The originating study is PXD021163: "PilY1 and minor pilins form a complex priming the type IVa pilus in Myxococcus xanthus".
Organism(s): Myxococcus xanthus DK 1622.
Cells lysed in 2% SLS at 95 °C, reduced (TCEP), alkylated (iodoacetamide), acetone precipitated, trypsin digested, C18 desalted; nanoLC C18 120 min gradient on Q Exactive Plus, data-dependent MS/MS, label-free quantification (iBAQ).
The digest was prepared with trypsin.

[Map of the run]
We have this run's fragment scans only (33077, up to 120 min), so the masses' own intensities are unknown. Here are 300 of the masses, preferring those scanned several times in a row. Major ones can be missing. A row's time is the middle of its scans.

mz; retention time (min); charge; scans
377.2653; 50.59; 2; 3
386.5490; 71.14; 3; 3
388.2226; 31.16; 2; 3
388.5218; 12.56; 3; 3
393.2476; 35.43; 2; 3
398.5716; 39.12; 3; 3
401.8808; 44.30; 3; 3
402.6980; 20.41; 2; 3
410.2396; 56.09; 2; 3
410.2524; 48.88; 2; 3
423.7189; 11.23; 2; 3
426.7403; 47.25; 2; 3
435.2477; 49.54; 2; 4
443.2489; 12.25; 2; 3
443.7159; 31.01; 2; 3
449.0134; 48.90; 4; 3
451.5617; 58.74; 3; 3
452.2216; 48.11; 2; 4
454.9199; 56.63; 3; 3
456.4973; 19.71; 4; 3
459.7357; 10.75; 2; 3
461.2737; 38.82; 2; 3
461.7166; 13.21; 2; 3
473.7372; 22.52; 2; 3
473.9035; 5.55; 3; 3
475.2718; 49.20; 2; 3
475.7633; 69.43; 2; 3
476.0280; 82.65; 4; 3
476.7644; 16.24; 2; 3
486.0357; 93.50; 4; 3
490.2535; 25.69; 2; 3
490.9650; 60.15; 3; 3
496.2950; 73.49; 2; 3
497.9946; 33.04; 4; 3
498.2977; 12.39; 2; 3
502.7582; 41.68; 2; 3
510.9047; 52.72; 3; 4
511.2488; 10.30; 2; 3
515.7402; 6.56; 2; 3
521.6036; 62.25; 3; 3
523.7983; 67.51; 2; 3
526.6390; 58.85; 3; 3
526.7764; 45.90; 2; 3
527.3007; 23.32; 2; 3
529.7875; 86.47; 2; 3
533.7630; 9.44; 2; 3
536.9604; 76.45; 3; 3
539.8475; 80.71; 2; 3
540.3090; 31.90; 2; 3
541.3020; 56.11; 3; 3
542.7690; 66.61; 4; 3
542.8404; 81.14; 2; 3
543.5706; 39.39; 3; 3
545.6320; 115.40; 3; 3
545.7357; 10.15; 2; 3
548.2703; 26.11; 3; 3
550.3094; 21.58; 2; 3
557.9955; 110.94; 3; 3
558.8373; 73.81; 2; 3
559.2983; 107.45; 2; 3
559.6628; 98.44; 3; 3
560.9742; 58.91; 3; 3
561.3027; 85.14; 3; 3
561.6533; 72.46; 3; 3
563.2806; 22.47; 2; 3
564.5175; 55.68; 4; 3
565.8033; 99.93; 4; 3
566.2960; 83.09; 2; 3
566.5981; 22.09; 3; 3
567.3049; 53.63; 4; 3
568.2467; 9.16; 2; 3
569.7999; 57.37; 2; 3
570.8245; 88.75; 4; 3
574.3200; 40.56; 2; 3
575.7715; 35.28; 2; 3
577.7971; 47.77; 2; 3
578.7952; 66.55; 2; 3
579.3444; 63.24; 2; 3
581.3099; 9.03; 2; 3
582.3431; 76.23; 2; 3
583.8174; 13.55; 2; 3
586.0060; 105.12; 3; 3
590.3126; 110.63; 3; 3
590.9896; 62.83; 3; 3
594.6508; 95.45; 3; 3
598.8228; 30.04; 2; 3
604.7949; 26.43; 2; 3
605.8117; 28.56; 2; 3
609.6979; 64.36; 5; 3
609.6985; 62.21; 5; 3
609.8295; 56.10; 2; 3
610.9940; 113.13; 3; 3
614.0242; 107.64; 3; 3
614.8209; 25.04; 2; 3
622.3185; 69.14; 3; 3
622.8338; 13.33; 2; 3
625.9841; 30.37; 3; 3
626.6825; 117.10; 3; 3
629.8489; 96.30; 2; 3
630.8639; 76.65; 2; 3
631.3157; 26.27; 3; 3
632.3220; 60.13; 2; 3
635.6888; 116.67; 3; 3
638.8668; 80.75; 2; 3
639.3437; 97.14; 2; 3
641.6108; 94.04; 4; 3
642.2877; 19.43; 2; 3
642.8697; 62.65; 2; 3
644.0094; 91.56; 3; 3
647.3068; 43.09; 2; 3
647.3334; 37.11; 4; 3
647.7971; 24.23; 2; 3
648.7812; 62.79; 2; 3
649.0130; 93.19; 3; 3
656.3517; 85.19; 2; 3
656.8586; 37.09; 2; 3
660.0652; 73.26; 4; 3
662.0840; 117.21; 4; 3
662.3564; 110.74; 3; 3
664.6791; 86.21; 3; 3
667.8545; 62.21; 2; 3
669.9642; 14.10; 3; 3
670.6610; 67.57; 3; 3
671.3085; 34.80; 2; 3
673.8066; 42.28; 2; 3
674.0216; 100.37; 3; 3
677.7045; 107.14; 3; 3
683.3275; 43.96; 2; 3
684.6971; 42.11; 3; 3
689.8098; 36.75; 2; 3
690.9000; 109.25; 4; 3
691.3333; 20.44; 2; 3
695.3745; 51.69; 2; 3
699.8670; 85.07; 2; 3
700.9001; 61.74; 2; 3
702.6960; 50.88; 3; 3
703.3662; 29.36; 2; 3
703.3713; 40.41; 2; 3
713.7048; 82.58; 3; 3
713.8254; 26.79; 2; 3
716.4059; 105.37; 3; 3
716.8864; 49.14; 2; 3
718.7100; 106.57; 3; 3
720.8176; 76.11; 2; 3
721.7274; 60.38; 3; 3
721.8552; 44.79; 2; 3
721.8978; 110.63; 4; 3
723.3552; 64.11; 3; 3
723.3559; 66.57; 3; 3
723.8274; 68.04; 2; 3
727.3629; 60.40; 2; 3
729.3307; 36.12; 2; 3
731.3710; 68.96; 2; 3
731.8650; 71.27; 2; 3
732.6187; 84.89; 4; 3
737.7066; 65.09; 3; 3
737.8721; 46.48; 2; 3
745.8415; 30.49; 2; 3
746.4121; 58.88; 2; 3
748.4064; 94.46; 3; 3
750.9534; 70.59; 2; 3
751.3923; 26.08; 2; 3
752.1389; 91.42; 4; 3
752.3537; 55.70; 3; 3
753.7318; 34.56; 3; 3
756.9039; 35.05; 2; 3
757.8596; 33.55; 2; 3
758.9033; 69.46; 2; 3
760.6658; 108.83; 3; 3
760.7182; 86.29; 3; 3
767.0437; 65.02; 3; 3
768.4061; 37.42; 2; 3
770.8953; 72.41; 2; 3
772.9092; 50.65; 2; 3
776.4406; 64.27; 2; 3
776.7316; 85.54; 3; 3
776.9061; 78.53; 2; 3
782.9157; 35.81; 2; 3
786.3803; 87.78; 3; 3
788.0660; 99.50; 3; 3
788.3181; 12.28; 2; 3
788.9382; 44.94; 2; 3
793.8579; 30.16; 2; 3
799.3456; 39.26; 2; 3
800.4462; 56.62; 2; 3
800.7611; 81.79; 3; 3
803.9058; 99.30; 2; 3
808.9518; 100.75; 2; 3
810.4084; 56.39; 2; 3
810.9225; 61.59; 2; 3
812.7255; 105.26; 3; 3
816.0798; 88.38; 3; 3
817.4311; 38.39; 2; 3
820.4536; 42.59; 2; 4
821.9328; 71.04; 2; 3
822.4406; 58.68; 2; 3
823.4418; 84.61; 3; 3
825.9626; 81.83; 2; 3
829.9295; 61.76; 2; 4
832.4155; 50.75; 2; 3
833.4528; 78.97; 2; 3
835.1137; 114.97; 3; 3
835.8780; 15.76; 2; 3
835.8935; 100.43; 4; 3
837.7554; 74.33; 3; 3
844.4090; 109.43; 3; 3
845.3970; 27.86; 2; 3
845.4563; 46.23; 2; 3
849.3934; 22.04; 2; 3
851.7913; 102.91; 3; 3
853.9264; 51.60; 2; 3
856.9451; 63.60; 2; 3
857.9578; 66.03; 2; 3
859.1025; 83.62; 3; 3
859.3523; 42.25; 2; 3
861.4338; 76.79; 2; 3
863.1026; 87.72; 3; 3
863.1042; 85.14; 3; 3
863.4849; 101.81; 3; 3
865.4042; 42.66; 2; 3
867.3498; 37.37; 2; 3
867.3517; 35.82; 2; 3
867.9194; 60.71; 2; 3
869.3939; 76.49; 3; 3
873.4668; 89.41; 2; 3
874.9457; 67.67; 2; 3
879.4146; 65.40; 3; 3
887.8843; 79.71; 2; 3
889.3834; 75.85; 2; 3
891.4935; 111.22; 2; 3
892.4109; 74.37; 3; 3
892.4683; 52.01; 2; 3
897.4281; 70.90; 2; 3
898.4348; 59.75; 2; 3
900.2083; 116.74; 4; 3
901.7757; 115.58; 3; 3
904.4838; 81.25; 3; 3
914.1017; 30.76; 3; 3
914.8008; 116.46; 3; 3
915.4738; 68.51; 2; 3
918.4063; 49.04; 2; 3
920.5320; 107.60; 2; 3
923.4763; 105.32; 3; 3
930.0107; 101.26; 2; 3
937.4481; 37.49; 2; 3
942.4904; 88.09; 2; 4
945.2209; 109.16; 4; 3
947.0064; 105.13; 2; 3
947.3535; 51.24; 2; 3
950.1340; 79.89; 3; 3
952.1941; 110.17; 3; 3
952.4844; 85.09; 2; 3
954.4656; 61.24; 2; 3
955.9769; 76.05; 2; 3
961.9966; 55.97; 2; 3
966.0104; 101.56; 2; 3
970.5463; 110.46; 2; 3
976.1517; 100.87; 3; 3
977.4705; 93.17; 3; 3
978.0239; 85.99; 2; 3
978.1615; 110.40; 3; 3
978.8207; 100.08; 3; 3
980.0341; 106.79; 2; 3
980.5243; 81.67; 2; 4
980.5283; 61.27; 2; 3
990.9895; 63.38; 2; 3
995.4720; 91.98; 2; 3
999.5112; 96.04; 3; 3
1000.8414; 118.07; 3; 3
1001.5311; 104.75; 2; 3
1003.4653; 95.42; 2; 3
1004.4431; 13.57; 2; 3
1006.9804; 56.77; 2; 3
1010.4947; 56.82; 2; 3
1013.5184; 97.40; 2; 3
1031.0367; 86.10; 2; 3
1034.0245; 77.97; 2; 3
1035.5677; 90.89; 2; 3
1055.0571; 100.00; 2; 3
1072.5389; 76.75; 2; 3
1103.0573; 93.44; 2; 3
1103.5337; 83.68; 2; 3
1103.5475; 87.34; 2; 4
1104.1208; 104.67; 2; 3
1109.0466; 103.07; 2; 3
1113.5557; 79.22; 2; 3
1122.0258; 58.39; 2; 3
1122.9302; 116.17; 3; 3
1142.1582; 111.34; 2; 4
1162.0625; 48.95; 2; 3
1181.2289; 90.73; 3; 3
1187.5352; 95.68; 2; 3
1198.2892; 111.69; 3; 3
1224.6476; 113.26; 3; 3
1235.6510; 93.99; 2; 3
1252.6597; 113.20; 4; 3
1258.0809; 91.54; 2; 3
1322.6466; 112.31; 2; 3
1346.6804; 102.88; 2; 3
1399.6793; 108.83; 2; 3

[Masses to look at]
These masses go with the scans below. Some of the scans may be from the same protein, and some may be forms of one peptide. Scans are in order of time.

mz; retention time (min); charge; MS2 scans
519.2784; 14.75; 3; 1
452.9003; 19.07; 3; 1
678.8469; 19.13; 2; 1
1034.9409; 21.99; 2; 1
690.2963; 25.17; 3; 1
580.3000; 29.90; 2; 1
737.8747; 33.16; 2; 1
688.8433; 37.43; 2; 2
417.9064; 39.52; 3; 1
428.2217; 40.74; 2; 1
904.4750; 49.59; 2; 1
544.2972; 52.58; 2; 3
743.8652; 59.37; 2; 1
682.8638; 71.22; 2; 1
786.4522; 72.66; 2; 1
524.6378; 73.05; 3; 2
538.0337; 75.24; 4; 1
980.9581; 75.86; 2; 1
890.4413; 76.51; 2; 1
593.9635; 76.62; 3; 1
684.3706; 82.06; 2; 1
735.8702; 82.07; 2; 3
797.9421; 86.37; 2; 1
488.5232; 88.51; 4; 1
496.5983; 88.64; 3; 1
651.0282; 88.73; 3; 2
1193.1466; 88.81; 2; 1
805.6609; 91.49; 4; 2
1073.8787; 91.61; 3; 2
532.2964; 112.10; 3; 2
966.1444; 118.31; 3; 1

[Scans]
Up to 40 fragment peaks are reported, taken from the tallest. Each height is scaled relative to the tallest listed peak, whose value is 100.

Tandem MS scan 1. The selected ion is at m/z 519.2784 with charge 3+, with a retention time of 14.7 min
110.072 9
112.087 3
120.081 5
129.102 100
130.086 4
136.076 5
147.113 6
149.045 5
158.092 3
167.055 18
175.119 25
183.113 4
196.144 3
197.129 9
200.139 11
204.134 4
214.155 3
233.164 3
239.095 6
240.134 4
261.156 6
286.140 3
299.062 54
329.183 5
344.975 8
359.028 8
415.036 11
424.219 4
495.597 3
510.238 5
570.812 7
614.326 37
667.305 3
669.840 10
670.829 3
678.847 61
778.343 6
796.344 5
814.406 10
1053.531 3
Labelled peaks: 175.119 y1 +R, 814.406 y7, 570.812 y10 2+ +GLR, 614.326 y11 2+ +S, 678.847 y12 2+ +E, 495.597 y13 3+ +K, 200.139 b2 +AK, 329.183 b3 +E, 158.092 y1-NH3, 669.840 y12-H2O 2+, 183.113 b2-NH3, 286.140 int. VAD, 112.087 imm R-NH3
Candidate peptides:
* AKESGLRPEQVADR, 90%
From: Glu/Leu/Phe/Val dehydrogenase family protein (MXAN_1074, Q1DDD9)

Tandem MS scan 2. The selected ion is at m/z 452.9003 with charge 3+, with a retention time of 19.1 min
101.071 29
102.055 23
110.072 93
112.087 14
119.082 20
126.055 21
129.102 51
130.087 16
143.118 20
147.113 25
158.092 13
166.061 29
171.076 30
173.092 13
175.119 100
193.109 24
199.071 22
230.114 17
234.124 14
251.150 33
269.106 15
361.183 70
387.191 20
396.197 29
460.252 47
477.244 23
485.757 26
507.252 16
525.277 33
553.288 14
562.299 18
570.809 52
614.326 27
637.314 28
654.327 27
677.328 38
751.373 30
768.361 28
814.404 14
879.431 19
Against scan 1, this peptide measures about 199.13 Da lighter. Recurring here: that scan's y1, y7, y10 2+ and y11 2+.
Labelled peaks: 175.119 y1 +R, 361.183 y3 +AD, 460.252 y4 +V, 814.404 y7 +PEQ, 485.757 y8 2+ +R, 570.809 y10 2+ +GL, 614.326 y11 2+ +S, 387.191 b4, 158.092 y1-NH3, 477.244 y8-NH3 2+, 562.299 y10-NH3 2+, 199.071 b2-H2O, 525.277 b5-H2O, 751.373 b7-H2O, 879.431 b8-H2O, 102.055 a1, 101.071 imm Q, 112.087 imm R-NH3
Candidate peptides:
* ESGLRPEQVADR, 99%
From: Glu/Leu/Phe/Val dehydrogenase family protein (MXAN_1074, Q1DDD9)

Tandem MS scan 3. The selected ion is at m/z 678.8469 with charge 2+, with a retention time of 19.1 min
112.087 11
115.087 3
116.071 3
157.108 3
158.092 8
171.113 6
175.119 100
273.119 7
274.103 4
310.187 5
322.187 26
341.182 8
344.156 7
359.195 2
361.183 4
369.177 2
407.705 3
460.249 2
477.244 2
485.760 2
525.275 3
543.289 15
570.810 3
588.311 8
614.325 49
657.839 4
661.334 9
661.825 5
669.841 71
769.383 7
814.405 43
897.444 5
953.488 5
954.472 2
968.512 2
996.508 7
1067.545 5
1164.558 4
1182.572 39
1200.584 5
Same neutral mass as scan 2, at another charge and at about the same time. The peaks in common include scan 2's y1, y3, y4, y7, y8 2+, y10 2+ and y11 2+.
Labelled peaks: 175.119 y1 +R, 361.183 y3 +AD, 460.249 y4 +V, 588.311 y5 +Q, 814.405 y7 +PE, 407.705 y7 2+, 485.760 y8 2+ +R, 570.810 y10 2+ +GL, 614.325 y11 2+ +S, 274.103 b3 +ESG, 543.289 b5 +LR, 769.383 b7 +PE, 897.444 b8 +Q, 996.508 b9 +V, 1067.545 b10 +A, 1182.572 b11 +D, 157.108 y1-H2O, 158.092 y1-NH3, 273.119 y2-NH3, 344.156 y3-NH3, 953.488 y8-NH3, 477.244 y8-NH3 2+, 369.177 b4-H2O, 525.275 b5-H2O, 1164.558 b11-H2O, 968.512 a9, 669.841 precursor-H2O 2+, 171.113 int. GL, 112.087 imm R-NH3
Candidate peptides:
* ESGLRPEQVADR, 99%
From: Glu/Leu/Phe/Val dehydrogenase family protein (MXAN_1074, Q1DDD9)

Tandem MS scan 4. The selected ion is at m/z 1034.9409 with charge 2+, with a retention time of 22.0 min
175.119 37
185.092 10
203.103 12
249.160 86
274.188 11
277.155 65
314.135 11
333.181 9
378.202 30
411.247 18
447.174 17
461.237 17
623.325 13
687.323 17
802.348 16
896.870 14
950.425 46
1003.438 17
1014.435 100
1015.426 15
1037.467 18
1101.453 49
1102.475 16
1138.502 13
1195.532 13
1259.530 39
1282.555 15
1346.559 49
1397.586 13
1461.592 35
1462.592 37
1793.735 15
Labelled peaks: 175.119 y1 +R, 274.188 y2 +V, 411.247 y3 +H, 687.323 y5 +M(ox)E, 802.348 y6 +D, 1014.435 y8 +PD, 1101.453 y9 +S, 1259.530 y11 +GT, 1346.559 y12 +S, 1461.592 y13 +D, 896.870 y16 2+ +TTE, 277.155 b2 +YI, 378.202 b3 +T, 623.325 y5-CH4SO, 1037.467 y9-CH4SO, 1195.532 y11-CH4SO, 1397.586 y13-CH4SO, 461.237 b4-H2O, 249.160 a2, 185.092 int. SP, 203.103 int. TT, 447.174 int. TTED, 1462.592 y13 13C
Candidate peptides:
* YITTEDSGTSPDDM(ox)EHVR, 99%
From: Glu/Leu/Phe/Val dehydrogenase family protein (MXAN_1074, Q1DDD9)

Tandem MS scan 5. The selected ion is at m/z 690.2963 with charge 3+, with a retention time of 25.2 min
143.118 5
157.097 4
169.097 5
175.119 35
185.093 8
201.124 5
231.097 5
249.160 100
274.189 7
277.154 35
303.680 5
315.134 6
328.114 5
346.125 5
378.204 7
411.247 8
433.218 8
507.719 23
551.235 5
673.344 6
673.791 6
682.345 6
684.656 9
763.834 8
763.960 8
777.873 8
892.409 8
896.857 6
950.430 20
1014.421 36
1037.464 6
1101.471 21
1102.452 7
Same neutral mass as scan 4, at another charge, but 3 min later. The peaks in common include scan 4's b2, b3, y1, y2, y3, y8, y9 and y16 2+.
Labelled peaks: 175.119 y1 +R, 274.189 y2 +V, 411.247 y3 +H, 1014.421 y8, 507.719 y8 2+, 1101.471 y9 +S, 551.235 y9 2+, 673.791 y12 2+ +SGT, 896.857 y16 2+, 277.154 b2 +YI, 378.204 b3 +T, 950.430 y8-CH4SO, 1037.464 y9-CH4SO, 249.160 a2, 157.097 int. SP-CO, 185.093 int. SP, 231.097 int. TE, 328.114 int. PDD, 346.125 int. TED
Candidate peptides:
* YITTEDSGTSPDDM(ox)EHVR, 90%
From: Glu/Leu/Phe/Val dehydrogenase family protein (MXAN_1074, Q1DDD9)

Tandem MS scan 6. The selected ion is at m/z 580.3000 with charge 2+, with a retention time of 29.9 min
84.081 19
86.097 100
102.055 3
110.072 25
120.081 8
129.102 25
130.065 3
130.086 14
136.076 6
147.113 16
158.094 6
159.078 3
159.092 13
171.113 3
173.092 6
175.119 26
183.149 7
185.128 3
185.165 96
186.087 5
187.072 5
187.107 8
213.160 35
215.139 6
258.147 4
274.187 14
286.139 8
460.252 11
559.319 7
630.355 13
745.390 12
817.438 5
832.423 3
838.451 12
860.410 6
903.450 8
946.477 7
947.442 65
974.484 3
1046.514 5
Labelled peaks: 175.119 y1 +R, 274.187 y2 +V, 460.252 y4 +GE, 559.319 y5 +V, 630.355 y6 +A, 745.390 y7 +D, 860.410 y8 +D, 947.442 y9 +S, 1046.514 y10 +V, 213.160 b2 +LV, 158.094 y1-NH3, 185.165 a2, 159.078 int. DA-CO, 171.113 int. AV, 187.072 int. DA, 187.107 int. VS, 286.139 int. DAV, 86.097 imm L/I, 102.055 imm E
Candidate peptides:
* LVSDDAVGEVR, 99%
From: RibD domain protein (MXAN_1250, Q1DCW4)

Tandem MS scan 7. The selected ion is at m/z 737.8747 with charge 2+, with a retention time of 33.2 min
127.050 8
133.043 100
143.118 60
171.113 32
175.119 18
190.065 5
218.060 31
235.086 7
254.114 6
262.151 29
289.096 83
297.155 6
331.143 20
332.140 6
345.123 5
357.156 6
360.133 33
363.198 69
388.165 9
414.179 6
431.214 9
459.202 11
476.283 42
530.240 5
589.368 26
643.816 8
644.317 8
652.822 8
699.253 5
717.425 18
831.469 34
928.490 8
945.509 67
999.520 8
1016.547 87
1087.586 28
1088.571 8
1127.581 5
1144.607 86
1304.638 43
Labelled peaks: 175.119 y1 +R, 262.151 y2 +S, 363.198 y3 +T, 476.283 y4 +L, 589.368 y5 +L, 717.425 y6 +Q, 831.469 y7 +N, 945.509 y8 +N, 1016.547 y9 +A, 1087.586 y10 +A, 1144.607 y11 +G, 1304.638 y12 +C(cam), 652.822 y12 2+, 171.113 b2 +AV, 331.143 b3 +C(cam), 388.165 b4 +G, 459.202 b5 +A, 530.240 b6 +A, 928.490 y8-NH3, 999.520 y9-NH3, 1127.581 y11-NH3, 643.816 y12-H2O 2+, 143.118 a2, 190.065 int. C(cam)G-CO, 218.060 int. C(cam)G, 289.096 int. C(cam)GA, 360.133 int. C(cam)GAA, 133.043 imm C(cam), 644.317 y12-H2O 2+ 13C
Candidate peptides:
* AVC(cam)GAANNQLLTSR, 99%
From: Glu/Leu/Phe/Val dehydrogenase family protein (MXAN_1074, Q1DDD9)

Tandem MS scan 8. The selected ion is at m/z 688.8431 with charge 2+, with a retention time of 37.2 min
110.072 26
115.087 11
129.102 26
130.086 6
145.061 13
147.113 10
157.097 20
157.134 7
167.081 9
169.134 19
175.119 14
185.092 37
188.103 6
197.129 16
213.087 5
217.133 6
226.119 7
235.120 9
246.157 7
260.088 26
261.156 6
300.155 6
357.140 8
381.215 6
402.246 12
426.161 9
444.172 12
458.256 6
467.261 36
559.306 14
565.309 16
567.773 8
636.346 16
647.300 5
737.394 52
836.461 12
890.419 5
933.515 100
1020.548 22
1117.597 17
Labelled peaks: 175.119 y1 +R, 246.157 y2 +A, 402.246 y4 +GV, 565.309 y5 +Y, 636.346 y6 +A, 737.394 y7 +T, 836.461 y8 +V, 933.515 y9 +P, 467.261 y9 2+, 1020.548 y10 +S, 1117.597 y11 +P, 559.306 y11 2+, 145.061 b2 +SG, 260.088 b3 +D, 357.140 b4 +P, 444.172 b5 +S, 458.256 y9-H2O 2+, 426.161 b5-H2O, 129.102 int. GV-CO, 157.097 int. GV, 167.081 int. PS-H2O, 169.134 int. PV-CO, 185.092 int. PS, 197.129 int. PV, 213.087 int. DP, 381.215 int. PSPV
Candidate peptides:
* SGDPSPVTAYGVAR, 99%
From: Glu/Leu/Phe/Val dehydrogenase family protein (MXAN_1074, Q1DDD9)

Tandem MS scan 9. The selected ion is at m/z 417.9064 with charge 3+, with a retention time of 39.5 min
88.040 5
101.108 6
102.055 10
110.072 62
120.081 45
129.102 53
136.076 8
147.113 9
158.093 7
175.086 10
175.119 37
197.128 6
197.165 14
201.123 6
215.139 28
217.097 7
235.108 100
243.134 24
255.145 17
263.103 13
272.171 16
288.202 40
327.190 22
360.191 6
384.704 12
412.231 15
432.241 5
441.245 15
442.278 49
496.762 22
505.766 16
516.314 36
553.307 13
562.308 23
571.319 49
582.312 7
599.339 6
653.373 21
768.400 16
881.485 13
Labelled peaks: 175.119 y1 +R, 288.202 y2 +L, 516.314 y4 +VE, 653.373 y5 +H, 327.190 y5 2+, 768.400 y6 +D, 384.704 y6 2+, 881.485 y7 +L, 441.245 y7 2+, 505.766 y8 2+ +E, 562.308 y9 2+ +L, 599.339 b5, 158.093 y1-NH3, 432.241 y7-H2O 2+, 496.762 y8-H2O 2+, 553.307 y9-H2O 2+, 582.312 b5-NH3, 360.191 b6-NH3 2+, 101.108 a1, 412.231 precursor-NH3 3+, 215.139 int. LE-CO, 243.134 int. LE, 88.040 imm D, 102.055 imm E, 110.072 imm H
Candidate peptides:
* KLELDHVELR, 99%
From: VWFA domain-containing protein (MXAN_5665, Q1D0M0)

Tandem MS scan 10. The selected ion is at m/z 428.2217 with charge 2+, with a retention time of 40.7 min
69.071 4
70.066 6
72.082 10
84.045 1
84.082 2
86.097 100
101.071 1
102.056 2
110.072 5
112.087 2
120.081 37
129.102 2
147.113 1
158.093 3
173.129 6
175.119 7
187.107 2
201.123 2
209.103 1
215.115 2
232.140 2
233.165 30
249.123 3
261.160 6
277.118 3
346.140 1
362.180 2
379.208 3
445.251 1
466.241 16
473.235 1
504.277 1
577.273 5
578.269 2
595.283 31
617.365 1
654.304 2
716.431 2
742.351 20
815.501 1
Labelled peaks: 175.119 y1 +R, 232.140 y2 +G, 379.208 y3 +F, 466.241 y4 +S, 595.283 y5 +E, 742.351 y6 +F, 261.160 b2 +IF, 158.093 y1-NH3, 215.115 y2-NH3, 362.180 y3-NH3, 577.273 y5-H2O, 233.165 a2, 249.123 int. FE-CO, 277.118 int. FE, 84.045 imm E-H2O, 86.097 imm L/I, 102.056 imm E, 112.087 imm R-NH3, 120.081 imm F
Candidate peptides:
* IFESFGR, 99%
From: Glu/Leu/Phe/Val dehydrogenase family protein (MXAN_1074, Q1DDD9)
Another precursor seems to contribute: AGEAHVVLSLER (3+), giving 504.277 y4, 617.365 y5, 716.431 y6, 815.501 y7

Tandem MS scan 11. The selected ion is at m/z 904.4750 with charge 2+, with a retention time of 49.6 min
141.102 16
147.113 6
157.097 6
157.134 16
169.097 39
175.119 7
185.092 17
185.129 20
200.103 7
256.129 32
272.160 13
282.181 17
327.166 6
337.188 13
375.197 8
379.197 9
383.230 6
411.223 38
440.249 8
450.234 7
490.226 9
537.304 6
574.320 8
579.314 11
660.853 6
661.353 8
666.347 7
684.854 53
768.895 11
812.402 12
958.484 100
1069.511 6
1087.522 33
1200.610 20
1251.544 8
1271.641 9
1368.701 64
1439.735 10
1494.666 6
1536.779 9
Labelled peaks: 147.113 y1 +K, 574.320 y5, 958.484 y9, 1087.522 y10 +E, 1200.610 y11 +L, 1271.641 y12 +A, 1368.701 y13 +P, 684.854 y13 2+, 1439.735 y14 +A, 1536.779 y15 +P, 768.895 y15 2+, 185.129 b2 +AI, 272.160 b3 +S, 440.249 b5 +PA, 537.304 b6 +P, 1069.511 y10-H2O, 157.134 a2, 141.102 int. PA-CO, 157.097 int. SP-CO, 169.097 int. PA, 185.092 int. SP, 256.129 int. SPA, 282.181 int. PAL, 337.188 int. PAPA, 411.223 int. PALE, 579.314 int. PAPALE
Candidate peptides:
* AISPAPALEPSAEAEQVK, 99%
From: Transporter (MXAN_3744, Q1D5Z7)

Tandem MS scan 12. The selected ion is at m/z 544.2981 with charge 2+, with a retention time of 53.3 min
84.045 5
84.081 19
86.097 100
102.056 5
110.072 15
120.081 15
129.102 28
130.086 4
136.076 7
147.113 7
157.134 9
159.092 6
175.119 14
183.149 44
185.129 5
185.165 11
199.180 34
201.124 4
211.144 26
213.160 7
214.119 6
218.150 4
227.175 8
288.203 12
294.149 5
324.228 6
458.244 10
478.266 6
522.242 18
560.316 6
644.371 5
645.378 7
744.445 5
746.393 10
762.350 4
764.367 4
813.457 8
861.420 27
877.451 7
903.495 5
Labelled peaks: 175.119 y1 +R, 560.316 y5, 746.393 y6 +W, 861.420 y7 +D, 227.175 b2 +II, 199.180 a2, 86.097 imm L/I, 159.092 imm W
Candidate peptides:
* IIDWNVTAR, 90%
From: VWFA domain-containing protein (MXAN_5665, Q1D0M0)

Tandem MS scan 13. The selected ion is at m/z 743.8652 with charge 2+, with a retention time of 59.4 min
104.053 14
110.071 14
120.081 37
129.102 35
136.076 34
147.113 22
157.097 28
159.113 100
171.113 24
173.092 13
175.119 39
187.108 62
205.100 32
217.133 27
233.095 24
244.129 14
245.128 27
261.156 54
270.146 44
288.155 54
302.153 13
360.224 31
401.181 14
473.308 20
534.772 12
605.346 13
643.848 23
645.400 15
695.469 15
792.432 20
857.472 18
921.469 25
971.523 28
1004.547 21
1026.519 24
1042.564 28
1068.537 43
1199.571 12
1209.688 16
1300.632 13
Labelled peaks: 147.113 y1 +K, 261.156 y2 +N, 360.224 y3 +V, 473.308 y4 +L, 645.400 y6 +TA, 792.432 y7 +M(ox), 921.469 y8 +E, 1068.537 y9 +F, 534.772 y9 2+, 1199.571 y10 +M, 1300.632 y11 +T, 187.108 b2 +SV, 288.155 b3 +T, 129.102 y1-H2O, 244.129 y2-NH3, 857.472 y8-CH4SO, 1004.547 y9-CH4SO, 270.146 b3-H2O, 401.181 b4-H2O, 159.113 a2, 173.092 int. TA, 205.100 int. TM-CO, 233.095 int. TM, 104.053 imm M, 120.081 imm F
Candidate peptides:
* SVTMFEM(ox)TALVNK, 99%
From: DNA topoisomerase domain protein (MXAN_1532, Q1DC39)

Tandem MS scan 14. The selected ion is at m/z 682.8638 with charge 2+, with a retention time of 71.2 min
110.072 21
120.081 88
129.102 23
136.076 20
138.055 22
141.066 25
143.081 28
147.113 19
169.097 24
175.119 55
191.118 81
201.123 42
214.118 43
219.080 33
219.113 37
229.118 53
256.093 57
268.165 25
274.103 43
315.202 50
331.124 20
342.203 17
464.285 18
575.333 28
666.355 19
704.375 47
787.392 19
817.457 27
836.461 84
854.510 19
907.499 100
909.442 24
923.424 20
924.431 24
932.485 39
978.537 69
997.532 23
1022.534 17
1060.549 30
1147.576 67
Labelled peaks: 175.119 y1 +R, 666.355 y5, 836.461 y7 +GL, 907.499 y8 +A, 978.537 y9 +A, 274.103 b3 +GTD, 141.066 b2-H2O, 256.093 b3-H2O, 136.076 imm Y
Candidate peptides:
* GTDLAAGLNYLTR, 99%
From: VWFA domain-containing protein (MXAN_5665, Q1D0M0)
Another precursor seems to contribute: AFSGADIEAVMVR (2+), giving 219.113 b2, 575.333 y5, 704.375 y6, 817.457 y7, 932.485 y8, 1060.549 y10, 1147.576 y11

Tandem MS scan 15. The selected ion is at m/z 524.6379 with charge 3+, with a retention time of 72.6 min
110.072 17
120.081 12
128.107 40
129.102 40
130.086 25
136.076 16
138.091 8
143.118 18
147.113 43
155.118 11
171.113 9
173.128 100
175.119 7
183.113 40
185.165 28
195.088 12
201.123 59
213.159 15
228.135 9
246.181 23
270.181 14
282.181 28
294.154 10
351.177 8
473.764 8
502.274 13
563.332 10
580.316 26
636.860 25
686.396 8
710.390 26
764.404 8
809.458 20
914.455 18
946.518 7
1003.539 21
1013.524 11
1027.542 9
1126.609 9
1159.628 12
Labelled peaks: 147.113 y1 +K, 246.181 y2 +V, 710.390 y6, 809.458 y7 +V, 946.518 y8 +H, 473.764 y8 2+, 1003.539 y9 +G, 502.274 y9 2+, 1159.628 y11 +GV, 580.316 y11 2+, 636.860 y12 2+ +L, 686.396 y13 2+ +V, 201.123 b2 +VT, 129.102 y1-H2O, 130.086 y1-NH3, 183.113 b2-H2O, 282.181 b3-H2O, 173.128 a2, 143.118 int. LG-CO, 171.113 int. LG, 185.165 int. VL-CO, 195.088 int. GH, 213.159 int. VL, 270.181 int. VLG, 294.154 int. VGH, 351.177 int. GVGH, 110.072 imm H, 136.076 imm Y
Candidate peptides:
* VTVLGVGHVGMYLVK, 99%
From: Glu/Leu/Phe/Val dehydrogenase family protein (MXAN_1074, Q1DDD9)

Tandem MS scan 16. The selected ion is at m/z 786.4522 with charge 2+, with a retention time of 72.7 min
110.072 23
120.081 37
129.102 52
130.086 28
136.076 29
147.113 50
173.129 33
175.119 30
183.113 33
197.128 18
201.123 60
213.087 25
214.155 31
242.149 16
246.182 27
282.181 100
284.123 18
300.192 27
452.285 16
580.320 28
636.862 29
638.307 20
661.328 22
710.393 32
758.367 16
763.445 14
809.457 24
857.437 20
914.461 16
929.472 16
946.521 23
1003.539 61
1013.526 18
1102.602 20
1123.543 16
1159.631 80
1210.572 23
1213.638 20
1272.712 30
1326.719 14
The same neutral mass as scan 15, in a different charge state and at about the same time. The peaks in common include that scan's y2, y6, y7, y8, y9, y11, y11 2+ and y12 2+.
Labelled peaks: 147.113 y1 +K, 246.182 y2 +V, 710.393 y6, 809.457 y7 +V, 946.521 y8 +H, 1003.539 y9 +G, 1102.602 y10 +V, 1159.631 y11 +G, 580.320 y11 2+, 1272.712 y12 +L, 636.862 y12 2+, 201.123 b2 +VT, 300.192 b3 +V, 763.445 b8, 1213.638 b12, 1326.719 b13 +L, 129.102 y1-H2O, 130.086 y1-NH3, 183.113 b2-H2O, 282.181 b3-H2O, 452.285 b5-H2O, 173.129 a2, 110.072 imm H, 136.076 imm Y
Candidate peptides:
* VTVLGVGHVGMYLVK, 99%
From: Glu/Leu/Phe/Val dehydrogenase family protein (MXAN_1074, Q1DDD9)

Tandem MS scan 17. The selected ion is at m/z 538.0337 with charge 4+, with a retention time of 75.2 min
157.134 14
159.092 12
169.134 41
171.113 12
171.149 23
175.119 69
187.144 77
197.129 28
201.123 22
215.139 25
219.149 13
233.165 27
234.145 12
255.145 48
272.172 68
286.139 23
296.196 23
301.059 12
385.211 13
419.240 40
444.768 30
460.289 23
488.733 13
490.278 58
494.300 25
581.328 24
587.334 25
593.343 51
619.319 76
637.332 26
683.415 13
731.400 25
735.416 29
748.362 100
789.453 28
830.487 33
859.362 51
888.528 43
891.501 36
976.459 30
Labelled peaks: 175.119 y1 +R, 272.172 y2 +P, 419.240 y3 +F, 490.278 y4 +A, 619.319 y5 +E, 748.362 y6 +E, 976.459 y8 +PM, 488.733 y8 2+, 593.343 b5, 789.453 b7 +PV, 888.528 b8 +V, 444.768 b8 2+, 494.300 b9 2+ +V, 587.334 b11 2+ +AD, 255.145 y2-NH3, 169.134 int. VP-CO, 171.113 int. VA, 197.129 int. VP, 286.139 int. VAD, 296.196 int. VPV, 385.211 int. VVAD, 581.328 int. PVVVAD
Candidate peptides:
* KHDLVPVVVADPMEEAFPR, 99%
From: VWFA domain-containing protein (MXAN_5665, Q1D0M0)

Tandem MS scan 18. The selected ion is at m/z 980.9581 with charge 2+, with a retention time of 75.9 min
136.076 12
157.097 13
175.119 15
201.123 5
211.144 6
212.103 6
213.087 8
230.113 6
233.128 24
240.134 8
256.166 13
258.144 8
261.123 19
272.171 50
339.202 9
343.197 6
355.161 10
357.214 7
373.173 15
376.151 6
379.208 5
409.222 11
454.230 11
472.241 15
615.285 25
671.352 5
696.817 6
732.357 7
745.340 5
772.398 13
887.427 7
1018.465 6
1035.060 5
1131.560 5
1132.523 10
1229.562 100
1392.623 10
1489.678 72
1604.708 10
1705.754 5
Labelled peaks: 175.119 y1 +R, 409.222 y3 +FS, 671.352 y5 +YV, 772.398 y6 +T, 887.427 y7 +D, 1018.465 y8 +M, 1229.562 y10 +PN, 615.285 y10 2+, 1392.623 y11 +Y, 696.817 y11 2+, 1489.678 y12 +P, 745.340 y12 2+, 1604.708 y13 +D, 1705.754 y14 +T, 157.097 b2 +VG, 256.166 b3 +V, 357.214 b4 +T, 472.241 b5 +D, 732.357 b7 +PY, 339.202 b4-H2O, 454.230 b5-H2O, 201.123 int. VT, 212.103 int. PN, 213.087 int. DP, 233.128 int. PY-CO, 240.134 int. GVT-H2O, 258.144 int. GVT, 261.123 int. PY, 373.173 int. GVTD, 376.151 int. DPY, 136.076 imm Y
Candidate peptides:
* VGVTDPYPNMDTYVFSR, 99%
From: RibD domain protein (MXAN_1250, Q1DCW4)

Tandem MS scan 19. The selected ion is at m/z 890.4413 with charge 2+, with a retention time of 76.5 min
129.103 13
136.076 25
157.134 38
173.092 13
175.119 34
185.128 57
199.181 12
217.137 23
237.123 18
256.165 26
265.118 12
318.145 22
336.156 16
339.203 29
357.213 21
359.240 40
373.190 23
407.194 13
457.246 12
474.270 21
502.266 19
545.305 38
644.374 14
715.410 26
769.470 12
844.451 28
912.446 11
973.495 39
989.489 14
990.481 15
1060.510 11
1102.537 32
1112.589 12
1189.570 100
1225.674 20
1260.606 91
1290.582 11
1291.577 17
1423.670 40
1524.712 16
Labelled peaks: 175.119 y1 +R, 359.240 y3 +AL, 474.270 y4 +D, 545.305 y5 +A, 644.374 y6 +V, 715.410 y7 +A, 844.451 y8 +E, 973.495 y9 +E, 1102.537 y10 +E, 1189.570 y11 +S, 1260.606 y12 +A, 1423.670 y13 +Y, 1524.712 y14 +T, 185.128 b2 +AL, 256.165 b3 +A, 357.213 b4 +T, 339.203 b4-H2O, 502.266 b5-H2O, 157.134 a2, 173.092 int. AT, 237.123 int. TY-CO, 265.118 int. TY, 318.145 int. ATY-H2O, 336.156 int. ATY, 407.194 int. ATYA, 136.076 imm Y
Candidate peptides:
* ALATYASEEEAVADALR, 99%
From: Glu/Leu/Phe/Val dehydrogenase family protein (MXAN_1074, Q1DDD9)

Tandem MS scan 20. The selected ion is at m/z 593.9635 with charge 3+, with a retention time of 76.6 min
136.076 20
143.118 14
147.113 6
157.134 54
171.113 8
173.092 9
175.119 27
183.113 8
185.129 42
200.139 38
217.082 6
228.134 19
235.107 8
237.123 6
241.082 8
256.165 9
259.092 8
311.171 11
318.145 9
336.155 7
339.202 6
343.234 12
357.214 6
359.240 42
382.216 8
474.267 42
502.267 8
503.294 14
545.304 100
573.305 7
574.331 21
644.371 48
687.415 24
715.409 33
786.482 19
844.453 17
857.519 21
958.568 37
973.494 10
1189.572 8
The same neutral mass as scan 19, at another charge and at about the same time. Recurring here: that scan's y3, y4, y5, y6, y7, y8, y9 and y11.
Labelled peaks: 175.119 y1 +R, 359.240 y3 +AL, 474.267 y4 +D, 545.304 y5 +A, 644.371 y6 +V, 715.409 y7 +A, 844.453 y8 +E, 973.494 y9 +E, 1189.572 y11 +SE, 185.129 b2 +AL, 256.165 b3 +A, 357.214 b4 +T, 339.202 b4-H2O, 502.267 b5-H2O, 573.305 b6-H2O, 157.134 a2, 143.118 int. AV-CO, 171.113 int. AV, 173.092 int. AT, 217.082 int. SE, 235.107 int. YA, 241.082 int. EE-H2O, 259.092 int. EE, 318.145 int. ATY-H2O, 336.155 int. ATY, 136.076 imm Y
Candidate peptides:
* ALATYASEEEAVADALR, 99%
From: Glu/Leu/Phe/Val dehydrogenase family protein (MXAN_1074, Q1DDD9)

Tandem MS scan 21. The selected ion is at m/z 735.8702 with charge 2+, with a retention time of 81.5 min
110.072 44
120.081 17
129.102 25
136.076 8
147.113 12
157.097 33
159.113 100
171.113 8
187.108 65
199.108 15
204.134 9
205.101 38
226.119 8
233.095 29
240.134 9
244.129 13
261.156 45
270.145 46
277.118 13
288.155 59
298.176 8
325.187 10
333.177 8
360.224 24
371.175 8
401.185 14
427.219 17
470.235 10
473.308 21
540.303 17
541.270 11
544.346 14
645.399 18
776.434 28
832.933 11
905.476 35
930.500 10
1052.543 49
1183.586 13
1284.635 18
Against scan 13, this peptide measures about 15.99 Da lighter. Recurring here: scan 13's b2, b3, y1, y2, y3, y4 and y6. Moved by the same mass: that scan's y7 to 776.434, y8 to 905.476, y9 to 1052.543, y10 to 1183.586, y11 to 1284.635.
Labelled peaks: 147.113 y1 +K, 261.156 y2 +N, 360.224 y3 +V, 473.308 y4 +L, 544.346 y5 +A, 645.399 y6 +T, 776.434 y7 +M, 905.476 y8 +E, 1052.543 y9 +F, 1183.586 y10 +M, 1284.635 y11 +T, 187.108 b2 +SV, 288.155 b3 +T, 129.102 y1-H2O, 244.129 y2-NH3, 270.145 b3-H2O, 401.185 b4-H2O, 159.113 a2, 205.101 int. TM-CO, 233.095 int. TM, 277.118 int. FE, 120.081 imm F
Candidate peptides:
* SVTMFEMTALVNK, 99%
From: DNA topoisomerase domain protein (MXAN_1532, Q1DC39)

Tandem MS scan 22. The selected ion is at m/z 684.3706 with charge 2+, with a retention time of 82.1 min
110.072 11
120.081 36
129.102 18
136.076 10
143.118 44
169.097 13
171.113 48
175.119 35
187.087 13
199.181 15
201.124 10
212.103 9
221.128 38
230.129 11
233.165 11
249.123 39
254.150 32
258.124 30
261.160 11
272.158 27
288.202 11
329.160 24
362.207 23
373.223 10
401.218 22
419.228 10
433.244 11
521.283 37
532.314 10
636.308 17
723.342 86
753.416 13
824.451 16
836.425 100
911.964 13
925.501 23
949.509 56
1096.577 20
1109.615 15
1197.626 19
Labelled peaks: 175.119 y1 +R, 521.283 y4 +FQA, 636.308 y5 +D, 723.342 y6 +S, 836.425 y7 +I, 949.509 y8 +L, 1096.577 y9 +F, 1197.626 y10 +T, 171.113 b2 +AV, 272.158 b3 +T, 419.228 b4 +F, 532.314 b5 +L, 254.150 b3-H2O, 401.218 b4-H2O, 143.118 a2, 201.124 int. VT, 221.128 int. TF-CO, 233.165 int. FL-CO, 249.123 int. TF, 261.160 int. FL, 362.207 int. TFL, 120.081 imm F
Candidate peptides:
* AVTFLISDFQAR, 99%
From: VWFA domain-containing protein (MXAN_5665, Q1D0M0)

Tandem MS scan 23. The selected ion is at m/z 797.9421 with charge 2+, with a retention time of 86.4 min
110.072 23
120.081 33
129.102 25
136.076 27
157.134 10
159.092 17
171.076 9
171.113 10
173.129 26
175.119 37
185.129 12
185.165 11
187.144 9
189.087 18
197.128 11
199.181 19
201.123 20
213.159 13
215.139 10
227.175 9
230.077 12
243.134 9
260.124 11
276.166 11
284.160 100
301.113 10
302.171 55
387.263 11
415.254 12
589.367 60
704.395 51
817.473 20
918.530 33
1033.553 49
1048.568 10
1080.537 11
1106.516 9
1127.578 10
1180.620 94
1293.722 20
Labelled peaks: 175.119 y1 +R, 276.166 y2 +T, 589.367 y5 +TVL, 704.395 y6 +D, 817.473 y7 +I, 918.530 y8 +T, 1033.553 y9 +D, 1180.620 y10 +F, 189.087 b2 +TS, 302.171 b3 +L, 415.254 b4 +I, 171.076 b2-H2O, 284.160 b3-H2O, 387.263 a4, 173.129 int. SL-CO, 185.165 int. VL-CO, 187.144 int. TI-CO, 197.128 int. TI-H2O, 199.181 int. LI-CO, 201.123 int. SL, 213.159 int. VL, 215.139 int. TI, 227.175 int. LI, 120.081 imm F
Candidate peptides:
* TSLIFDTIDTVLTR, 99%
From: Glu/Leu/Phe/Val dehydrogenase family protein (MXAN_1074, Q1DDD9)

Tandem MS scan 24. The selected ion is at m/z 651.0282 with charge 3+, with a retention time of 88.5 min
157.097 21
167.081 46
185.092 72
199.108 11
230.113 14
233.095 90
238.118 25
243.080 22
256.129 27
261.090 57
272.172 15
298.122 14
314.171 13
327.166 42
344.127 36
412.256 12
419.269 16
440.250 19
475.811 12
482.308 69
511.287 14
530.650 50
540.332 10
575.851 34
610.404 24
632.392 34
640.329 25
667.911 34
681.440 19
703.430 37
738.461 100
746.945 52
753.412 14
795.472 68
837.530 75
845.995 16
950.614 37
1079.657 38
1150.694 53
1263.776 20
Labelled peaks: 272.172 y2 +PR, 482.308 y4 +PL, 610.404 y5 +K, 681.440 y6 +A, 738.461 y7 +G, 837.530 y8 +V, 419.269 y8 2+, 950.614 y9 +I, 475.811 y9 2+, 1079.657 y10 +E, 540.332 y10 2+, 1150.694 y11 +A, 575.851 y11 2+, 1263.776 y12 +L, 632.392 y12 2+, 667.911 y13 2+ +A, 703.430 y14 2+ +A, 746.945 y15 2+ +S, 795.472 y16 2+ +P, 530.650 y16 3+, 845.995 y17 2+ +T, 261.090 b2 +EM, 243.080 b2-H2O, 344.127 b3-H2O, 233.095 a2, 157.097 int. VG, 167.081 int. PS-H2O, 185.092 int. PS, 199.108 int. TP, 230.113 int. SAA, 238.118 int. PSA-H2O, 256.129 int. PSA, 314.171 int. LAE, 327.166 int. PSAA, 440.250 int. PSAAL, 511.287 int. PSAALA
Candidate peptides:
* EMTPSAALAEIVGAKPLPR, 99%
From: DNA topoisomerase domain protein (MXAN_1532, Q1DC39)

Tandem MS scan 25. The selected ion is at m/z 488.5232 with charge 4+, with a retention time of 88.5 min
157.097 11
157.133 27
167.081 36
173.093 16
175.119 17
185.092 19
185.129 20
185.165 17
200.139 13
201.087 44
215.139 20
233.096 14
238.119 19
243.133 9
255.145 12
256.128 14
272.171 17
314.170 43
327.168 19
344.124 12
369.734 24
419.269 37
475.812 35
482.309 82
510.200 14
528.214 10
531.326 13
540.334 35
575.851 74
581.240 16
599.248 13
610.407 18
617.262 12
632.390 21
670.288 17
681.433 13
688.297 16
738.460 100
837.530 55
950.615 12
The same neutral mass as scan 24, in a different charge state and at about the same time. The peaks in common include scan 24's y7, y8, y8 2+, y9, y9 2+, y10 2+, y11 2+ and y12 2+.
Labelled peaks: 175.119 y1 +R, 272.171 y2 +P, 482.309 y4 +PL, 610.407 y5 +K, 738.460 y7 +GA, 369.734 y7 2+, 837.530 y8 +V, 419.269 y8 2+, 950.615 y9 +I, 475.812 y9 2+, 540.334 y10 2+ +E, 575.851 y11 2+ +A, 632.390 y12 2+ +L, 617.262 b6, 688.297 b7 +A, 255.145 y2-NH3, 531.326 y10-H2O 2+, 344.124 b3-H2O, 528.214 b5-H2O, 599.248 b6-H2O, 670.288 b7-H2O, 233.096 a2, 157.097 int. VG, 157.133 int. AL-CO, 167.081 int. PS-H2O, 173.093 int. AE-CO, 185.092 int. PS, 185.129 int. AL, 200.139 int. AK, 201.087 int. AE, 215.139 int. EI-CO, 238.119 int. PSA-H2O, 243.133 int. EI, 256.128 int. PSA, 314.170 int. LAE, 327.168 int. PSAA
Candidate peptides:
* EMTPSAALAEIVGAKPLPR, 99%
From: DNA topoisomerase domain protein (MXAN_1532, Q1DC39)

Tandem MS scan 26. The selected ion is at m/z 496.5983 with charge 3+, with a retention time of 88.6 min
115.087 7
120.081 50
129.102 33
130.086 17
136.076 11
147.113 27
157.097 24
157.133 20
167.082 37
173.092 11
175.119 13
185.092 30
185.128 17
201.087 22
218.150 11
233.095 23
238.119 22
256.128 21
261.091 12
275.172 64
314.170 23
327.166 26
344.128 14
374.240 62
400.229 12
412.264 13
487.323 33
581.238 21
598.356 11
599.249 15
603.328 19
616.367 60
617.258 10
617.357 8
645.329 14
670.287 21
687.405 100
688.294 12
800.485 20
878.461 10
Compared with scan 24, this peptide measures about 463.29 Da lighter. Recurring here: that scan's b2. Shifted by that mass: scan 24's y5 to 147.113 (y1 here), y6 to 218.150 (y2 here), y7 to 275.172 (y3 here), y8 to 374.240 (y4 here), y9 to 487.323 (y5 here).
Labelled peaks: 147.113 y1 +K, 218.150 y2 +A, 275.172 y3 +G, 374.240 y4 +V, 487.323 y5 +I, 616.367 y6 +E, 687.405 y7 +A, 800.485 y8 +L, 261.091 b2 +EM, 617.258 b6, 688.294 b7 +A, 129.102 y1-H2O, 130.086 y1-NH3, 598.356 y6-H2O, 344.128 b3-H2O, 599.249 b6-H2O, 670.287 b7-H2O, 233.095 a2, 157.097 int. VG, 157.133 int. AL-CO, 167.082 int. PS-H2O, 173.092 int. AE-CO, 185.092 int. PS, 185.128 int. AL, 201.087 int. AE, 238.119 int. PSA-H2O, 256.128 int. PSA, 314.170 int. LAE, 327.166 int. PSAA
Candidate peptides:
* EMTPSAALAEIVGAK, 99%
From: DNA topoisomerase domain protein (MXAN_1532, Q1DC39)

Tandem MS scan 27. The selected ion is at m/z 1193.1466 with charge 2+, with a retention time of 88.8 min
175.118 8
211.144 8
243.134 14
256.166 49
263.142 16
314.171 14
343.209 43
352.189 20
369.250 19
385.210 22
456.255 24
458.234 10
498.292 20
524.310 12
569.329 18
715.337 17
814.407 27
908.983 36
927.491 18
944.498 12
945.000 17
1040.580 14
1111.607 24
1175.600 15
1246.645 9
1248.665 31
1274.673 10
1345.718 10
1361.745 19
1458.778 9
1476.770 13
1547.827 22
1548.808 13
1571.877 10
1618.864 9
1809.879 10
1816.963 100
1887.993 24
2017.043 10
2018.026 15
Labelled peaks: 343.209 y3 +ARP, 458.234 y4 +D, 715.337 y6 +QE, 814.407 y7 +V, 927.491 y8 +I, 1040.580 y9 +L, 1111.607 y10 +A, 1248.665 y11 +H, 1361.745 y12 +I, 1476.770 y13 +D, 1547.827 y14 +A, 1618.864 y15 +A, 1816.963 y17 +PT, 908.983 y17 2+, 1887.993 y18 +A, 944.498 y18 2+, 2017.043 y19 +E, 256.166 b3 +AAI, 369.250 b4 +L, 498.292 b5 +E, 569.329 b6 +A, 1274.673 b13, 1345.718 b14 +A, 1458.778 b15 +L, 1571.877 b16 +I, 243.134 int. LE, 314.171 int. LEA, 945.000 y18 2+ 13C
Candidate peptides:
* AAILEAPTAADIHALIVQEDARP, 99%
From: PTS system, IIA component (MXAN_1066, Q1DDE7)

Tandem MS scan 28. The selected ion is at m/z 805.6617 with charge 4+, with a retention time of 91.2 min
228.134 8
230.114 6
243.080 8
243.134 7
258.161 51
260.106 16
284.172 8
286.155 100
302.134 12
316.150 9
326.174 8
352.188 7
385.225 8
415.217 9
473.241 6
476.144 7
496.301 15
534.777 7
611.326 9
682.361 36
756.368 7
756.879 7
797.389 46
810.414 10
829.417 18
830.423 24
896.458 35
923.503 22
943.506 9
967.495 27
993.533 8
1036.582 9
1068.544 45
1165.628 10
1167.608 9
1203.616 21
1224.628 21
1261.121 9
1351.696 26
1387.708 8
Labelled peaks: 496.301 y4, 611.326 y5 +D, 682.361 y6 +A, 797.389 y7 +D, 896.458 y8 +V, 967.495 y9 +A, 1068.544 y10 +T, 534.777 y10 2+, 1167.608 y11 +V, 1224.628 y12 +G, 1387.708 y13 +Y, 1203.616 y23 2+, 286.155 b2 +VW, 385.225 b3 +V, 1261.121 b24-NH3 2+, 258.161 a2, 228.134 int. IN, 230.114 int. TQ, 302.134 int. VSD, 316.150 int. SDI, 415.217 int. VSDI
Candidate peptides:
* VWVSDINPASVQHAVTQYGVTAVDADALHR, 90%
From: Glu/Leu/Phe/Val dehydrogenase family protein (MXAN_1074, Q1DDD9)

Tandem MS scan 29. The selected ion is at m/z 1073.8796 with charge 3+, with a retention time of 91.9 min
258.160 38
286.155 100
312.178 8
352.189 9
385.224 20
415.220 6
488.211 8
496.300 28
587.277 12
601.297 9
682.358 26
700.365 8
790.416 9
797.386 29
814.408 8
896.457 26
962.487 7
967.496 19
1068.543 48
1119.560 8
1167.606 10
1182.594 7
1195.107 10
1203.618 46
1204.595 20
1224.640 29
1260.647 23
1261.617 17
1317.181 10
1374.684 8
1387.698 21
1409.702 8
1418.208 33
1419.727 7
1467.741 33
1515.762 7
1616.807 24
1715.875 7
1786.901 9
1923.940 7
The same neutral mass as scan 28, in a different charge state. Recurring here: that scan's y7, y8, y9, y10, y11, y12, y13 and y23 2+.
Labelled peaks: 312.178 y2 +HR, 496.300 y4 +AL, 682.358 y6 +AD, 797.386 y7 +D, 896.457 y8 +V, 967.496 y9 +A, 1068.543 y10 +T, 1167.606 y11 +V, 1224.640 y12 +G, 1387.698 y13 +Y, 1515.762 y14 +Q, 1616.807 y15 +T, 1715.875 y16 +V, 1786.901 y17 +A, 1923.940 y18 +H, 962.487 y18 2+, 1119.560 y21 2+ +SVQ, 1203.618 y23 2+ +PA, 1260.647 y24 2+ +N, 1317.181 y25 2+ +I, 1374.684 y26 2+ +D, 1418.208 y27 2+ +S, 1467.741 y28 2+ +V, 286.155 b2 +VW, 385.224 b3 +V, 587.277 b5 +SD, 700.365 b6 +I, 814.408 b7 +N, 1195.107 y23-NH3 2+, 1409.702 y27-NH3 2+, 258.160 a2, 415.220 int. VSDI, 488.211 int. WVSD
Candidate peptides:
* VWVSDINPASVQHAVTQYGVTAVDADALHR, 99%
From: Glu/Leu/Phe/Val dehydrogenase family protein (MXAN_1074, Q1DDD9)

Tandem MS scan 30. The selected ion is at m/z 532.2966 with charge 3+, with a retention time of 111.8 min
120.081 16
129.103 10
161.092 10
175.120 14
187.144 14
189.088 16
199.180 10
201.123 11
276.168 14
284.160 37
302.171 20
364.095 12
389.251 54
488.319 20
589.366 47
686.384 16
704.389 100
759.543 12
Same neutral mass as scan 23, in a different charge state, but 25 min later. Shared peaks include scan 23's b2, b3, y1, y2, y5 and y6.
Labelled peaks: 175.120 y1 +R, 276.168 y2 +T, 389.251 y3 +L, 488.319 y4 +V, 589.366 y5 +T, 704.389 y6 +D, 189.088 b2 +TS, 302.171 b3 +L, 686.384 y6-H2O, 284.160 b3-H2O, 161.092 a2, 201.123 int. SL, 120.081 imm F
Candidate peptides:
* TSLIFDTIDTVLTR, 99%
From: Glu/Leu/Phe/Val dehydrogenase family protein (MXAN_1074, Q1DDD9)

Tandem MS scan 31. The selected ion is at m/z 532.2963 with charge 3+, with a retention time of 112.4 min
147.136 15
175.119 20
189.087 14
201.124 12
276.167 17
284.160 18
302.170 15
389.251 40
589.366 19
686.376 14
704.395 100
The same precursor as scan 30. Shared peaks include scan 30's b2, b3, y1, y2, y3, y5 and y6.
Labelled peaks: 175.119 y1 +R, 276.167 y2 +T, 389.251 y3 +L, 589.366 y5 +TV, 704.395 y6 +D, 189.087 b2 +TS, 302.170 b3 +L, 284.160 b3-H2O, 201.124 int. SL
Candidate peptides:
* TSLIFDTIDTVLTR, 99%
From: Glu/Leu/Phe/Val dehydrogenase family protein (MXAN_1074, Q1DDD9)

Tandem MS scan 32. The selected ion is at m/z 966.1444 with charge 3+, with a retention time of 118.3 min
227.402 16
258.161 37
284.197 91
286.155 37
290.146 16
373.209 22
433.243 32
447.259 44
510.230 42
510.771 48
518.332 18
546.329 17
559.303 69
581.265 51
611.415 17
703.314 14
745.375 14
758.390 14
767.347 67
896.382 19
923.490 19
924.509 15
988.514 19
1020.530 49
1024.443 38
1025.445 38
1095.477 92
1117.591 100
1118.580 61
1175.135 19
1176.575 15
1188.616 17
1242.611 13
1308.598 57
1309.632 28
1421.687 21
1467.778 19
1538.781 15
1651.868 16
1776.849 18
Labelled peaks: 290.146 y2 +DR, 510.230 y4 +GY, 581.265 y5 +A, 767.347 y6 +W, 896.382 y7 +E, 1024.443 y8 +Q, 1095.477 y9 +A, 1308.598 y11 +NV, 1421.687 y12 +I, 284.197 b3 +GIL, 447.259 b4 +Y, 546.329 b5 +V, 518.332 a5, 1025.445 y8 13C
Candidate peptides:
* GILYVPDYAANAGGLINVAQEWAGYDR, 90%
From: Glu/Leu/Phe/Val dehydrogenase family protein (MXAN_1074, Q1DDD9)

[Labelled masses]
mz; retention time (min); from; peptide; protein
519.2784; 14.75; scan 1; AKESGLRPEQVADR; Glu/Leu/Phe/Val dehydrogenase family protein (Q1DDD9)
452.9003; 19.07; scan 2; ESGLRPEQVADR; Glu/Leu/Phe/Val dehydrogenase family protein (Q1DDD9)
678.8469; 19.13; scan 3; ESGLRPEQVADR; Glu/Leu/Phe/Val dehydrogenase family protein (Q1DDD9)
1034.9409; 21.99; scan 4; YITTEDSGTSPDDM(ox)EHVR; Glu/Leu/Phe/Val dehydrogenase family protein (Q1DDD9)
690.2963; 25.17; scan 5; YITTEDSGTSPDDM(ox)EHVR; Glu/Leu/Phe/Val dehydrogenase family protein (Q1DDD9)
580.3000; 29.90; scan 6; LVSDDAVGEVR; RibD domain protein (Q1DCW4)
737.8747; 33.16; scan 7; AVC(cam)GAANNQLLTSR; Glu/Leu/Phe/Val dehydrogenase family protein (Q1DDD9)
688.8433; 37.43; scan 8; SGDPSPVTAYGVAR; Glu/Leu/Phe/Val dehydrogenase family protein (Q1DDD9)
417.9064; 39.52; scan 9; KLELDHVELR; VWFA domain-containing protein (Q1D0M0)
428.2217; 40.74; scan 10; IFESFGR; Glu/Leu/Phe/Val dehydrogenase family protein (Q1DDD9)
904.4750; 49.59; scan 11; AISPAPALEPSAEAEQVK; Transporter (Q1D5Z7)
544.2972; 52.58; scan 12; IIDWNVTAR; VWFA domain-containing protein (Q1D0M0)
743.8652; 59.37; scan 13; SVTMFEM(ox)TALVNK; DNA topoisomerase domain protein (Q1DC39)
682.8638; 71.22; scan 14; GTDLAAGLNYLTR; VWFA domain-containing protein (Q1D0M0)
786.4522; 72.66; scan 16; VTVLGVGHVGMYLVK; Glu/Leu/Phe/Val dehydrogenase family protein (Q1DDD9)
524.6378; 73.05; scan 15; VTVLGVGHVGMYLVK; Glu/Leu/Phe/Val dehydrogenase family protein (Q1DDD9)
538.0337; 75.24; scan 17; KHDLVPVVVADPMEEAFPR; VWFA domain-containing protein (Q1D0M0)
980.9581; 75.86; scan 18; VGVTDPYPNMDTYVFSR; RibD domain protein (Q1DCW4)
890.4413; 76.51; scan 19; ALATYASEEEAVADALR; Glu/Leu/Phe/Val dehydrogenase family protein (Q1DDD9)
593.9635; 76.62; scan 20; ALATYASEEEAVADALR; Glu/Leu/Phe/Val dehydrogenase family protein (Q1DDD9)
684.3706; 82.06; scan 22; AVTFLISDFQAR; VWFA domain-containing protein (Q1D0M0)
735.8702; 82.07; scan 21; SVTMFEMTALVNK; DNA topoisomerase domain protein (Q1DC39)
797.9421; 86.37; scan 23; TSLIFDTIDTVLTR; Glu/Leu/Phe/Val dehydrogenase family protein (Q1DDD9)
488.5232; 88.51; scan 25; EMTPSAALAEIVGAKPLPR; DNA topoisomerase domain protein (Q1DC39)
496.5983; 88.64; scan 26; EMTPSAALAEIVGAK; DNA topoisomerase domain protein (Q1DC39)
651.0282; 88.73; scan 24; EMTPSAALAEIVGAKPLPR; DNA topoisomerase domain protein (Q1DC39)
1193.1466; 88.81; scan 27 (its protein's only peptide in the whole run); AAILEAPTAADIHALIVQEDARP; PTS system, IIA component (Q1DDE7) (rests on one peptide)
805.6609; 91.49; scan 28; VWVSDINPASVQHAVTQYGVTAVDADALHR; Glu/Leu/Phe/Val dehydrogenase family protein (Q1DDD9)
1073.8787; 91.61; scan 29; VWVSDINPASVQHAVTQYGVTAVDADALHR; Glu/Leu/Phe/Val dehydrogenase family protein (Q1DDD9)
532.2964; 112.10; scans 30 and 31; TSLIFDTIDTVLTR; Glu/Leu/Phe/Val dehydrogenase family protein (Q1DDD9)
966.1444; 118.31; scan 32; GILYVPDYAANAGGLINVAQEWAGYDR; Glu/Leu/Phe/Val dehydrogenase family protein (Q1DDD9)

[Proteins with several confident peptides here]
- Scans 1, 2, 3, 4, 5, 7, 8, 10, 15, 16, 19, 20, 23, 28, 29, 30, 31 and 32: 11 peptides of Glu/Leu/Phe/Val dehydrogenase family protein (MXAN_1074, Q1DDD9). These scans cover residues 45-61, 96-102, 111-128, 141-154, 174-188, 197-226, 253-266, 275-301 and 308-335 of its 343 residues.
- Scans 6 and 18: 2 peptides of RibD domain protein (MXAN_1250, Q1DCW4). These scans cover residues 64-80 and 92-102 of its 183 residues.
- Scans 9, 12, 14, 17 and 22: 5 peptides of VWFA domain-containing protein (MXAN_5665, Q1D0M0). These scans cover residues 54-62, 158-170, 176-187, 199-217 and 262-271 of its 293 residues.
- Scans 13, 21, 24, 25 and 26: 3 peptides of DNA topoisomerase domain protein (MXAN_1532, Q1DC39). These scans cover residues 32-50 and 90-102 of its 105 residues.